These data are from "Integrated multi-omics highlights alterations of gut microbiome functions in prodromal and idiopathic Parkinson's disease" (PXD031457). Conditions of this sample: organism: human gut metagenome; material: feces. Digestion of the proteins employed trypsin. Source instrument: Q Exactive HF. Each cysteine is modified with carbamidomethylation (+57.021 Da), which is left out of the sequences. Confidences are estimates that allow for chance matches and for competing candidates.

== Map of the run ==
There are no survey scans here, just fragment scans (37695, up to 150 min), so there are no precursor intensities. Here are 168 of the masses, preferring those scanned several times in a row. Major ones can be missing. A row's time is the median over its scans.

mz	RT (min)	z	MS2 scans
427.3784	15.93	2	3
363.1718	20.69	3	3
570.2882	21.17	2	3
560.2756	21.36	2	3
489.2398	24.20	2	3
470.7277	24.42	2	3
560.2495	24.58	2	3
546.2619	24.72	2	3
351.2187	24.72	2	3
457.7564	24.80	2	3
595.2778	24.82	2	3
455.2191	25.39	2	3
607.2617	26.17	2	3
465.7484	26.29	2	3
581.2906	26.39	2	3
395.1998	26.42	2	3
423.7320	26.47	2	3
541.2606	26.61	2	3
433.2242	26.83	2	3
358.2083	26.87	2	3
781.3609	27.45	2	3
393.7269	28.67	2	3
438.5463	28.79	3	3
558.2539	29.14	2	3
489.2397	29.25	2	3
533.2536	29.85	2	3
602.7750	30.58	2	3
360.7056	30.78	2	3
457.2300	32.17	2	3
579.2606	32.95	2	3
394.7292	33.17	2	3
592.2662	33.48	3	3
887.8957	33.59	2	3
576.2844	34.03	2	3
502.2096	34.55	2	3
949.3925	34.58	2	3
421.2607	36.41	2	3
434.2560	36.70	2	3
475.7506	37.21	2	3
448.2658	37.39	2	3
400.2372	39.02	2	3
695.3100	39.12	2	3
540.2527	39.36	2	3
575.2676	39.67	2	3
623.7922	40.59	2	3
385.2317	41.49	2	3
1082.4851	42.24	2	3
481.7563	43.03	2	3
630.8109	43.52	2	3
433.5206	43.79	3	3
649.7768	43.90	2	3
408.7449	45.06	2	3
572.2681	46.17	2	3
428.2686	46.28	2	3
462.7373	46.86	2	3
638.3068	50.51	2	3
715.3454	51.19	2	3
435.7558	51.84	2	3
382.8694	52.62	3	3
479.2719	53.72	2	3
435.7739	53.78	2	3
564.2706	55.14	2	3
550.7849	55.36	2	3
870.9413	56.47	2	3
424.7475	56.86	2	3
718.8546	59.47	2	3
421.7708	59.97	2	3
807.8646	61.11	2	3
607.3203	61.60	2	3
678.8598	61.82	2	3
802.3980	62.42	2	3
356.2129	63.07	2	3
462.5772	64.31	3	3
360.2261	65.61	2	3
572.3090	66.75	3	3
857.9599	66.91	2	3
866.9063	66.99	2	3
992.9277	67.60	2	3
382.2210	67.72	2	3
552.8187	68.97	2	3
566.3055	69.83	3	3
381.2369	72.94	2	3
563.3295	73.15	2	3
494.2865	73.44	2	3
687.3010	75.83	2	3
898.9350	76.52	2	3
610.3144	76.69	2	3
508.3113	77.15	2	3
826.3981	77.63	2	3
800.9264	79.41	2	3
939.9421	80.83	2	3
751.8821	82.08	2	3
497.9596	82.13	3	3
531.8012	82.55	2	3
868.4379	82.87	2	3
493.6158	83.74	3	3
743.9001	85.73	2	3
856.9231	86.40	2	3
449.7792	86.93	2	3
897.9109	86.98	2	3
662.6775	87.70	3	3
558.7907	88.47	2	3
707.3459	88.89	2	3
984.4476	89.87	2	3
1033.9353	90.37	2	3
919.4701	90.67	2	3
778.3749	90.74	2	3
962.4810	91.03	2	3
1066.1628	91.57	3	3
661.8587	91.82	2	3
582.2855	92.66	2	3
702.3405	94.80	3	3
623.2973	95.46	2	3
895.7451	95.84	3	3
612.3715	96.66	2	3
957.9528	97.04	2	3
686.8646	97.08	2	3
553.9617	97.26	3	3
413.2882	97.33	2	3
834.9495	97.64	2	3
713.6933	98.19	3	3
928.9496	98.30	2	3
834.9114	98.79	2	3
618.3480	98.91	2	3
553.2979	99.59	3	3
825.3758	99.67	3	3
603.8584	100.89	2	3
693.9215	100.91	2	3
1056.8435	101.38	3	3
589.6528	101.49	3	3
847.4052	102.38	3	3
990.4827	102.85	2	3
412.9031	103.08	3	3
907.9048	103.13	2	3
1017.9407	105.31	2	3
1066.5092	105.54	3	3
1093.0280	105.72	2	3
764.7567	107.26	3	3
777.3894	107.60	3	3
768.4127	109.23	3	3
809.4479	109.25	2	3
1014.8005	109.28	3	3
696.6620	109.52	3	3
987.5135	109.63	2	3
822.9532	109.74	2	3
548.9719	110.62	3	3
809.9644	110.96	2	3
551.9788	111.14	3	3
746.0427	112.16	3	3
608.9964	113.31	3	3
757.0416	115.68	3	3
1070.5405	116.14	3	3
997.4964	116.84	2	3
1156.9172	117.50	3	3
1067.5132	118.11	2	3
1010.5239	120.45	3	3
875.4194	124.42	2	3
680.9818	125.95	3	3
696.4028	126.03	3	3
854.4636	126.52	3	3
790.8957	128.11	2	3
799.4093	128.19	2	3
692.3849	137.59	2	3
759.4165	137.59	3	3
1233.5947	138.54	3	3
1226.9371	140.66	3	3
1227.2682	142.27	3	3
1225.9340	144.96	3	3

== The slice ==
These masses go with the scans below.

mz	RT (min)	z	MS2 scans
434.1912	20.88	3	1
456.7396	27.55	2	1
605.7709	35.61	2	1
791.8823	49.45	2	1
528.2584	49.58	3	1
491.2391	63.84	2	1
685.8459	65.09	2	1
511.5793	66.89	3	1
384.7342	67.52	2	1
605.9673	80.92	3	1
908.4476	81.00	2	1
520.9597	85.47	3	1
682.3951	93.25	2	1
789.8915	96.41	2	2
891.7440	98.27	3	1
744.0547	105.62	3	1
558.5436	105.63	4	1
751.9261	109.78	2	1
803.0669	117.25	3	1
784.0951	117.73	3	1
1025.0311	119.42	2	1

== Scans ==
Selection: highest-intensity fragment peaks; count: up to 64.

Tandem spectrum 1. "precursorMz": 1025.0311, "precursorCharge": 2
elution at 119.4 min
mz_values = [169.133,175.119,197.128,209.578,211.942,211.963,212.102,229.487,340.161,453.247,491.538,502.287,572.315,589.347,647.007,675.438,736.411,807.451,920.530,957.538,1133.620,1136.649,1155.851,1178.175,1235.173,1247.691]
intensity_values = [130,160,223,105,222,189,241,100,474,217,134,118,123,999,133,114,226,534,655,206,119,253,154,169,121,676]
Assignment: SDFPNQINNVLAFPGIFR - 0.90
Matched peaks:
y1 175.119
y5 589.347
y6 736.411
y7 807.451
y8 920.530
y11 1247.691
y5-NH3 572.315
int. PN 212.102
int. PNQ 340.161
int. PNQI 453.247

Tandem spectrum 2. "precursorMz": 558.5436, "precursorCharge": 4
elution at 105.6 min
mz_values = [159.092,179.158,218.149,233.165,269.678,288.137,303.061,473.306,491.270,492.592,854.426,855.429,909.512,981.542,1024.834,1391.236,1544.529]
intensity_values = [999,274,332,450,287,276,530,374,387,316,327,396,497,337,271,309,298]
Assignment: FSKQEETLTWAAEHVVGVAK with an M+1 precursor - 0.60
Matched peaks:
y2 218.149
y5 473.306
y9 909.512
b4 491.270
W immonium 159.092

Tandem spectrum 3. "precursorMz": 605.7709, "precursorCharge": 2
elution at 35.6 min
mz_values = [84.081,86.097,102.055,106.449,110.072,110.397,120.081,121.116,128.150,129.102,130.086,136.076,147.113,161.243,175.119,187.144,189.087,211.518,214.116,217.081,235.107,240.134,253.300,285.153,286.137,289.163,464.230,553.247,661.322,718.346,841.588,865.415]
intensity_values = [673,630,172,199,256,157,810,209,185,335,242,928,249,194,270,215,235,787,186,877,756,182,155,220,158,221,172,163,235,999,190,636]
Assignment: TDEFGGSVENR - 0.99
Matched peaks:
y1 175.119
y2 289.163
y6 661.322
y7 718.346
y8 865.415
b2 217.081
a2 189.087
E immonium 102.055
F immonium 120.081

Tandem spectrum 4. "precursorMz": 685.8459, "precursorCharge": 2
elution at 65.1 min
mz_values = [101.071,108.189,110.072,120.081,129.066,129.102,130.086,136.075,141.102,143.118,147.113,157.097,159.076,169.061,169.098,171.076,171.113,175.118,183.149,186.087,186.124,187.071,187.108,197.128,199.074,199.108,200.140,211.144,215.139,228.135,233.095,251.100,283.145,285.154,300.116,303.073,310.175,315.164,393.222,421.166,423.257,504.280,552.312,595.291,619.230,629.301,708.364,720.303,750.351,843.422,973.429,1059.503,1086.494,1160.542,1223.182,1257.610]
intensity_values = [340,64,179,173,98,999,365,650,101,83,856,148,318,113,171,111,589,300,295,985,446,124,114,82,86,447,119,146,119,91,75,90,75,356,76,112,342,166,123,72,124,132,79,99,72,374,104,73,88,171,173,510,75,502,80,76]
Assignment: IPTSEYQELYK - 0.99
Matched peaks:
y1 147.113
y2 310.175
y3 423.257
y6 843.422
y8 1059.503
y9 1160.542
y10 1257.610
y10++ 629.301
b2 211.144
y1-H2O 129.102
y1-NH3 130.086
a2 183.149
Q immonium 101.071
Y immonium 136.075

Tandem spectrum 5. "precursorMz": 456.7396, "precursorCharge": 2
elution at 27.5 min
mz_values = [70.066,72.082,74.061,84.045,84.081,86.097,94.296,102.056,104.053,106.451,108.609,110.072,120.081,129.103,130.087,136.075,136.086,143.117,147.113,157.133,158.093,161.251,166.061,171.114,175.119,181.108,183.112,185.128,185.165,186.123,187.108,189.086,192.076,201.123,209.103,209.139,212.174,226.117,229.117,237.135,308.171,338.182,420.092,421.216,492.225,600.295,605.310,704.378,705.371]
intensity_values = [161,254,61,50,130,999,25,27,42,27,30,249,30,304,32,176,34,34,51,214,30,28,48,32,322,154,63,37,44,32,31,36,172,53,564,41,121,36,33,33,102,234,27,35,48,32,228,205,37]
Assignment: AHVIAMDR - 0.80
Matched peaks:
y1 175.119
y4 492.225
y5 605.310
y6 704.378
y7++ 421.216
b2 209.103
b3 308.171
y1-NH3 158.093
a2 181.108
int. IA-CO 157.133
int. IA 185.128
int. HV-CO 209.139
int. HV 237.135
V immonium 72.082
L/I immonium 86.097
M immonium 104.053
H immonium 110.072

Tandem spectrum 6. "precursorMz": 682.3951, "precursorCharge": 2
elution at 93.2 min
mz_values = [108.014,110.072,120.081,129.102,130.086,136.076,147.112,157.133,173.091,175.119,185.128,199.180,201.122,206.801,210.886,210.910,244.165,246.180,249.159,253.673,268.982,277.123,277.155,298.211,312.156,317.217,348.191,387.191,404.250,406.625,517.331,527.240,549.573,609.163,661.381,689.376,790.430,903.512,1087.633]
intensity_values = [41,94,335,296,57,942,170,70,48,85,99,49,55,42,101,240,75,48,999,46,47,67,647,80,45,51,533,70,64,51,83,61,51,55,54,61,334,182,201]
Assignment: YIAIITGDLSAVK - 0.99
Matched peaks:
y1 147.112
y2 246.180
y3 317.217
y4 404.250
y5 517.331
y7 689.376
y8 790.430
y9 903.512
y11 1087.633
b2 277.155
b3 348.191
y1-H2O 129.102
y1-NH3 130.086
a2 249.159
int. IA-CO 157.133
int. IA 185.128
int. LS 201.122
int. IAI 298.211
Y immonium 136.076

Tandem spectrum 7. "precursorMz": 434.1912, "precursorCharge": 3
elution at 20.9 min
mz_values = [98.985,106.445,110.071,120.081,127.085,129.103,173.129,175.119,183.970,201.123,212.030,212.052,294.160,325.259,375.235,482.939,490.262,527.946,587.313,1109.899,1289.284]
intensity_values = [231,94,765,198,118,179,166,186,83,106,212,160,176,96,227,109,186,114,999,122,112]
Assignment: M[+15.9949]DEANHPDSIR - 0.90
Matched peaks:
y1 175.119
y3 375.235
y4 490.262
y5 587.313
y5++ 294.160
int. SI-CO 173.129
int. SI 201.123
H immonium 110.071

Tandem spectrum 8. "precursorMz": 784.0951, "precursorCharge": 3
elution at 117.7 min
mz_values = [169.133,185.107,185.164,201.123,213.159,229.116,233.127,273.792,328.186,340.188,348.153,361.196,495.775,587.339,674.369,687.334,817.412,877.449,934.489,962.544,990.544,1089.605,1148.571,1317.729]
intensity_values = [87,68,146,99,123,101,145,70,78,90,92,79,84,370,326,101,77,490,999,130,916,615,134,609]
Assignment: SFFRPELIVIDVPYSPLETK - 0.90
Matched peaks:
y5 587.339
y6 674.369
y8 934.489
y10 1148.571
b7 877.449
b8 990.544
b8++ 495.775
b9 1089.605
b11 1317.729
a8 962.544
int. IV-CO 185.164
int. ID-CO 201.123
int. IV 213.159
int. ID 229.116
int. VID 328.186
int. PEL 340.188
int. PYS 348.153
int. PYSPLE 687.334

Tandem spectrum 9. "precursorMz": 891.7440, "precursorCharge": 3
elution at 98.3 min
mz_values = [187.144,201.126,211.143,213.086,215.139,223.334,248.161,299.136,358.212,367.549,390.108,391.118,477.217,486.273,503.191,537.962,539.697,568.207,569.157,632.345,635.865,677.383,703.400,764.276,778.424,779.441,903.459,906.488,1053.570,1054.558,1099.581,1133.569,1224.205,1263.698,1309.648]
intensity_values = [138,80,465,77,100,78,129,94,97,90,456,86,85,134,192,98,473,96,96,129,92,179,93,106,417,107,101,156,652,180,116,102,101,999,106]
Assignment: CNDICTENAGCIPLFQTGSATLTK with an M+2 precursor - 0.90
Matched peaks:
y2 248.161
y7 677.383
y8 778.424
y9 906.488
y10 1053.570
y12 1263.698
y12++ 632.345
b3 390.108
b4 503.191
b6 764.276
int. TL-CO 187.144
int. IP 211.143
int. TL 215.139
int. PLF 358.212
int. PLFQ 486.273

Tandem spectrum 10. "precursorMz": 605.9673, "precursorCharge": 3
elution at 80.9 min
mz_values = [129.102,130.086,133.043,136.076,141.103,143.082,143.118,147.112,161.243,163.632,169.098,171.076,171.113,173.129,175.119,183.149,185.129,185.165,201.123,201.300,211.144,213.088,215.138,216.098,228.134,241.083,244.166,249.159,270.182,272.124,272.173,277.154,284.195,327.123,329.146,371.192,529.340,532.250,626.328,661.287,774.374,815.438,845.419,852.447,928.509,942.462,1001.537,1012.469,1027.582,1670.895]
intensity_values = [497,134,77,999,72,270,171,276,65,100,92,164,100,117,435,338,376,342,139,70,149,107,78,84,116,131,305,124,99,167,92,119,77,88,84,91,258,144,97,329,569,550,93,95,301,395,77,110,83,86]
Assignment: AAEVIEFNPALEENNR - 0.99
Matched peaks:
y1 175.119
y4 532.250
y5 661.287
y6 774.374
y7 845.419
y8 942.462
b2 143.082
b3 272.124
b4 371.192

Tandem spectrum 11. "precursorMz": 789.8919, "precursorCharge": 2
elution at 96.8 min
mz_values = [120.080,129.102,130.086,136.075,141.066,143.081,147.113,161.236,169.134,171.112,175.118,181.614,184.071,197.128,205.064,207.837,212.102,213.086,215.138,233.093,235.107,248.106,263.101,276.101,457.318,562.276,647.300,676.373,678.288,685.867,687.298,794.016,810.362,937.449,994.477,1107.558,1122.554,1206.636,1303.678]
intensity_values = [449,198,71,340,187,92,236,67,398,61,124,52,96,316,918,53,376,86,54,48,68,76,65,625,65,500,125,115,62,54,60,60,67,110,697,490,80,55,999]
Assignment: M[+15.9949]GAPVIGFIDCGGIR - 0.99
Matched peaks:
y1 175.118
y5 562.276
y8 937.449
y9 994.477
y10 1107.558
y11 1206.636
y12 1303.678
b2 205.064
b3 276.101
b2-CH4SO 141.066
b3-CH4SO 212.102
a3 248.106
int. PV-CO 169.134
int. IG 171.112
int. PV 197.128
F immonium 120.080

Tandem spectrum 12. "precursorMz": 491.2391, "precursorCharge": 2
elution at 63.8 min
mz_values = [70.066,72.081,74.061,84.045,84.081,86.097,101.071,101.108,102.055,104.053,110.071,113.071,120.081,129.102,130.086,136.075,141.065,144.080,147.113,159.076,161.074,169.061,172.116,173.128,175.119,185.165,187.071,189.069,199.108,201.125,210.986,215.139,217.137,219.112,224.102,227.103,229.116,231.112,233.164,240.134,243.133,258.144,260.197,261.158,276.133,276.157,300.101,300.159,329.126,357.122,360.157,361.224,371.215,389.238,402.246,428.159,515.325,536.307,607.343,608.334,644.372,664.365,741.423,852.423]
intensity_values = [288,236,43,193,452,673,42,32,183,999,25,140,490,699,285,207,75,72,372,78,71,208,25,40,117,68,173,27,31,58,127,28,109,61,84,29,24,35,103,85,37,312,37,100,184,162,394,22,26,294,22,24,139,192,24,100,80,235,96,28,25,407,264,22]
Assignment: EGMGAFLEK - 0.99
Matched peaks:
y1 147.113
y2 276.157
y3 389.238
y4 536.307
y5 607.343
y6 664.365
y8 852.423
b2 187.071
y1-H2O 129.102
y1-NH3 130.086
y2-H2O 258.144
b2-H2O 169.061
b3-H2O 300.101
b4-H2O 357.122
b5-H2O 428.159
a1 102.055
a2 159.076
int. GM-CO 161.074
int. GM 189.069
int. LE-CO 215.139
int. AF 219.112
int. FL-CO 233.164
int. LE 243.133
int. FL 261.158
int. GAF 276.133
E-H2O immonium 84.045
K-NH3 immonium 84.081
L/I immonium 86.097
K immonium 101.108
M immonium 104.053
F immonium 120.081

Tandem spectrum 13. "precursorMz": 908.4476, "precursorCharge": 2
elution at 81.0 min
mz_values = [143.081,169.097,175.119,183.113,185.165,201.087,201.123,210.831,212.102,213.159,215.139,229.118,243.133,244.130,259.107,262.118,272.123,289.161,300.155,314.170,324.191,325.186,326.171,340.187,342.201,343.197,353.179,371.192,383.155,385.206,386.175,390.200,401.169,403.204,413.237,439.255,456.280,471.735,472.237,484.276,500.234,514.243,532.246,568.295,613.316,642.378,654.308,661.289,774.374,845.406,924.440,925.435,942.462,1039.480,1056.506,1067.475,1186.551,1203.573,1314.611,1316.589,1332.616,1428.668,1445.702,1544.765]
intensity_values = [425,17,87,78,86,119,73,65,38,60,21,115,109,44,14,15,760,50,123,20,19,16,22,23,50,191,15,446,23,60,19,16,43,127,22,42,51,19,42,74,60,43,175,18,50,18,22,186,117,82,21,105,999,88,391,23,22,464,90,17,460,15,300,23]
The same neutral mass as scan 10, at another charge and at about the same time. The peaks in common include scan 10's b3, b4, y1, y4, y5, y6, y7 and y8.
Assignment: AAEVIEFNPALEENNR - 0.99
Matched peaks:
y1 175.119
y2 289.161
y3 403.204
y4 532.246
y5 661.289
y6 774.374
y7 845.406
y8 942.462
y8++ 471.735
y9 1056.506
y10 1203.573
y11 1332.616
y12 1445.702
y13 1544.765
b2 143.081
b3 272.123
b4 371.192
b5 484.276
b6 613.316
y3-NH3 386.175
y8-NH3 925.435
y9-NH3 1039.480
y10-NH3 1186.551
y11-H2O 1314.611
y12-NH3 1428.668
b4-H2O 353.179
a3 244.130
a4 343.197
a5 456.280
int. PA 169.097
int. VI-CO 185.165
int. AE 201.087
int. EV-CO 201.123
int. NP 212.102
int. VI 213.159
int. IE-CO 215.139
int. EV 229.118
int. IE 243.133
int. FN 262.118
int. AEV 300.155
int. ALE 314.170
int. EVI-H2O 324.191
int. EVI 342.201
int. IEF 390.200
int. AEVI 413.237
int. PALEEN 654.308

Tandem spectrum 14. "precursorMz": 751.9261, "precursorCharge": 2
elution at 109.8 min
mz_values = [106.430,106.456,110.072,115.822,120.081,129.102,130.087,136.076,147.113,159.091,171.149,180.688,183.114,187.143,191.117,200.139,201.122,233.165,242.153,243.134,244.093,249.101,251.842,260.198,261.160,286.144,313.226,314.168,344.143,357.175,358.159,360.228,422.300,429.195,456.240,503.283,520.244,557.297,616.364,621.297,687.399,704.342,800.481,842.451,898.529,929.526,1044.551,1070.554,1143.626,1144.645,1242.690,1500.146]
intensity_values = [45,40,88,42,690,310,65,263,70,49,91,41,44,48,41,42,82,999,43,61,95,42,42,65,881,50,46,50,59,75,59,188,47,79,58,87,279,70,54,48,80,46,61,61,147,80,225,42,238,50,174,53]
Assignment: FIVVDELALNEIK - 0.99
Matched peaks:
y1 147.113
y2 260.198
y4 503.283
y5 616.364
y6 687.399
y7 800.481
y8 929.526
y9 1044.551
y10 1143.626
y11 1242.690
b2 261.160
b3 360.228
y1-H2O 129.102
y1-NH3 130.087
a2 233.165
int. EL 243.134
int. NE 244.093
int. VVD 314.168
int. VDE 344.143
int. LNE 357.175
int. DEL 358.159
int. DELA 429.195
F immonium 120.081

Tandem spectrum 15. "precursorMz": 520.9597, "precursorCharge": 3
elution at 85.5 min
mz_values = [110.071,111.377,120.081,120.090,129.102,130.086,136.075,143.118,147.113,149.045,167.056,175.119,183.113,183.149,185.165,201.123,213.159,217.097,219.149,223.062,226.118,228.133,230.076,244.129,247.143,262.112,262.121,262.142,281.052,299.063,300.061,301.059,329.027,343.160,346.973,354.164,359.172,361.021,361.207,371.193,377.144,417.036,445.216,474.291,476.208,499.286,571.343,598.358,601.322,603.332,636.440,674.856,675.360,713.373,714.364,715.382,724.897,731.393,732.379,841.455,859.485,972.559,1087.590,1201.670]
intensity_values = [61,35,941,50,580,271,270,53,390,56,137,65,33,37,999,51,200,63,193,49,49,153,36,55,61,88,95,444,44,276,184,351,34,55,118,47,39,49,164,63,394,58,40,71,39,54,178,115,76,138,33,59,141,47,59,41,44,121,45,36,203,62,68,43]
Assignment: IVFNDIKQELVDK - 0.99
Matched peaks:
y1 147.113
y2 262.142
y3 361.207
y4 474.291
y5 603.332
y6 731.393
y7 859.485
y8 972.559
y10++ 601.322
y11++ 674.856
b2 213.159
y1-H2O 129.102
y1-NH3 130.086
y2-H2O 244.129
y6-H2O 713.373
y6-NH3 714.364
y12-H2O++ 715.382
a2 185.165
int. VF-CO 219.149
int. ND 230.076
int. VF 247.143
int. NDI 343.160
int. QEL 371.193
int. FND 377.144
int. IKQE 499.286
F immonium 120.081

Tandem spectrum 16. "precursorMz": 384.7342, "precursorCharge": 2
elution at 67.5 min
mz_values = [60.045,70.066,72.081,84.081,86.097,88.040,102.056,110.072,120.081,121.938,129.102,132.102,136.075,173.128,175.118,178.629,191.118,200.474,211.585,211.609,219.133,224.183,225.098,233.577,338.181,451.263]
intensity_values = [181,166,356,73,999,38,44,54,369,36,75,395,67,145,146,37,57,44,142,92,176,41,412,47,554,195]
Assignment: SHIIVSL - 0.98
Matched peaks:
y1 132.102
y2 219.133
b2 225.098
b3 338.181
b4 451.263
a1 60.045
V immonium 72.081
L/I immonium 86.097
H immonium 110.072

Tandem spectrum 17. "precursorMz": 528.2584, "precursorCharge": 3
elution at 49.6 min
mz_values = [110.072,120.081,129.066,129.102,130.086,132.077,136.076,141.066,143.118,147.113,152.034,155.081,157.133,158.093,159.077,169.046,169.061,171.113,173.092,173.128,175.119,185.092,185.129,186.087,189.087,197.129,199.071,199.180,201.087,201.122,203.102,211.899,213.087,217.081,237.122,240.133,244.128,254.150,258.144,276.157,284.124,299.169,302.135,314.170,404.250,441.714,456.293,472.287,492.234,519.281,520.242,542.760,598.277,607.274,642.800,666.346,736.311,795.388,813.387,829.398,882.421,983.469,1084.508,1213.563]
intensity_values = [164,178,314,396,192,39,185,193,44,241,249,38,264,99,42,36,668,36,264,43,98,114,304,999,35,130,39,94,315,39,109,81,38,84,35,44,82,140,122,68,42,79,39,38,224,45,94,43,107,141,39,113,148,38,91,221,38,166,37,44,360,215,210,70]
Assignment: GQLAETTSEFDKEK - 0.99
Matched peaks:
y1 147.113
y2 276.157
y3 404.250
y4 519.281
y5 666.346
y6 795.388
y7 882.421
y7++ 441.714
y8 983.469
y8++ 492.234
y9 1084.508
y9++ 542.760
y10 1213.563
y11++ 642.800
b2 186.087
b3 299.169
y1-H2O 129.102
y1-NH3 130.086
y2-H2O 258.144
y10-H2O++ 598.277
b2-NH3 169.061
a2 158.093
int. LA-CO 157.133
int. AE-CO 173.092
int. TT-H2O 185.092
int. LA 185.129
int. TS 189.087
int. SE-H2O 199.071
int. AE 201.087
int. TT 203.102
int. SE 217.081
int. DK 244.128
int. AET-H2O 284.124
int. AET 302.135
int. LAE 314.170
int. EFDK 520.242
F immonium 120.081

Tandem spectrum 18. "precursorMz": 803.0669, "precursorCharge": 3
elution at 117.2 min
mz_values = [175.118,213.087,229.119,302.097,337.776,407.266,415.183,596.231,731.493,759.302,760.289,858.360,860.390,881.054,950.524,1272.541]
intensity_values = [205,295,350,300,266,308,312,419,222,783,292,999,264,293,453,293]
Assignment: EHDDVYVLDADLAAATQTAIFK with an M+1 precursor - 0.90
Matched peaks:
y3 407.266
y9 950.524
b5 596.231
b6 759.302
b7 858.360
b11 1272.541
int. LD 229.119
int. DAD 302.097
int. LDAD 415.183

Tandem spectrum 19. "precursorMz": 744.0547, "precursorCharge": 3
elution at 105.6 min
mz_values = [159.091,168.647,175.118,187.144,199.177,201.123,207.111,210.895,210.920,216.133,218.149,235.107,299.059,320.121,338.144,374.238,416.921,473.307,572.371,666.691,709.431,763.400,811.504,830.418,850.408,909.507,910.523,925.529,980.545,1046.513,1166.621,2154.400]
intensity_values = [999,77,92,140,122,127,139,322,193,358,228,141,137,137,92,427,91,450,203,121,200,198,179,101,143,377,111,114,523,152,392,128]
Assignment: FSKQEETLTWAAEHVVGVAK - 0.99
Matched peaks:
y2 218.149
y4 374.238
y5 473.307
y6 572.371
y7 709.431
y9 909.507
y10 980.545
y11 1166.621
b2 235.107
y2-NH3 201.123
b9-H2O 1046.513
a2 207.111
int. SK 216.133
int. AEH 338.144
W immonium 159.091

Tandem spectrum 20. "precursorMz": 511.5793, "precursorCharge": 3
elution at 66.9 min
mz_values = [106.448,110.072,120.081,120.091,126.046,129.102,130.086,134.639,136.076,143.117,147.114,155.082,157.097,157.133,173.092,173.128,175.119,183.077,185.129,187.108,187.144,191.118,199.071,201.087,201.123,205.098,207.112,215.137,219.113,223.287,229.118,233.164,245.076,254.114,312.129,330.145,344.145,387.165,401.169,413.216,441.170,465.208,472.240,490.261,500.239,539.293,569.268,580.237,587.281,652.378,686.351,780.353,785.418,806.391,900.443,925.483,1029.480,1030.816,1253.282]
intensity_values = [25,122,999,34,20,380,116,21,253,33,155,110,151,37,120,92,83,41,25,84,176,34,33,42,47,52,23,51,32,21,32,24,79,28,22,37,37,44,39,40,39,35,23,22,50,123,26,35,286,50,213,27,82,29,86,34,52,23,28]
Assignment: EAFGVEDVVSSHEK - 0.99
Matched peaks:
y1 147.114
y3 413.216
y3++ 207.112
y5 587.281
y6 686.351
y7 785.418
y8 900.443
y9 1029.480
b2 201.087
y1-H2O 129.102
y1-NH3 130.086
y5-H2O 569.268
b2-H2O 183.077
b3-H2O 330.145
b4-H2O 387.165
a2 173.092
int. GV 157.097
int. VS 187.108
int. AF-CO 191.118
int. VE-CO 201.123
int. FG 205.098
int. AF 219.113
int. VE 229.118
int. ED 245.076
int. SSH 312.129
int. VED 344.145
int. GVED 401.169
H immonium 110.072
F immonium 120.081

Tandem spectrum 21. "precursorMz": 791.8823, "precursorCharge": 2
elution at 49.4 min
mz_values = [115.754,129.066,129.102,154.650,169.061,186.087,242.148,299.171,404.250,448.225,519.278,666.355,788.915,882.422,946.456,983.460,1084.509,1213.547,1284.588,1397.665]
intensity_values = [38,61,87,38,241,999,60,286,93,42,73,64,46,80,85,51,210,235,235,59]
Same neutral mass as scan 17, at another charge and at about the same time. Shared peaks include that scan's b3, y3, y4, y5, y7, y8, y9 and y10.
Assignment: GQLAETTSEFDKEK - 0.99
Matched peaks:
y3 404.250
y4 519.278
y5 666.355
y7 882.422
y8 983.460
y9 1084.509
y10 1213.547
y11 1284.588
y12 1397.665
b2 186.087
b3 299.171
y1-H2O 129.102
b2-NH3 169.061
int. QL 242.148

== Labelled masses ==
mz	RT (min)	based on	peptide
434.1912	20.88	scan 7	M[+15.9949]DEANHPDSIR
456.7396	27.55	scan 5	AHVIAMDR (uncertain)
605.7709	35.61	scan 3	TDEFGGSVENR
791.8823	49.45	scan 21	GQLAETTSEFDKEK
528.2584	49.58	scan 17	GQLAETTSEFDKEK
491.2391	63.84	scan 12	EGMGAFLEK
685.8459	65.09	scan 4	IPTSEYQELYK
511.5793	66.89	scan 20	EAFGVEDVVSSHEK
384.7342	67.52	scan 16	SHIIVSL
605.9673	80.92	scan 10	AAEVIEFNPALEENNR
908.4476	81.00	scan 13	AAEVIEFNPALEENNR
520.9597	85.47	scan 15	IVFNDIKQELVDK
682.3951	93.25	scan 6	YIAIITGDLSAVK
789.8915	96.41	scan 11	M[+15.9949]GAPVIGFIDCGGIR
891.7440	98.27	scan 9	CNDICTENAGCIPLFQTGSATLTK with an M+2 precursor
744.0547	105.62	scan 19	FSKQEETLTWAAEHVVGVAK
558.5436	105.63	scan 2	FSKQEETLTWAAEHVVGVAK with an M+1 precursor (uncertain)
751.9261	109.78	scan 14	FIVVDELALNEIK
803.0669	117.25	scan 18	EHDDVYVLDADLAAATQTAIFK with an M+1 precursor
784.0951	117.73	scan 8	SFFRPELIVIDVPYSPLETK
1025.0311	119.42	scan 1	SDFPNQINNVLAFPGIFR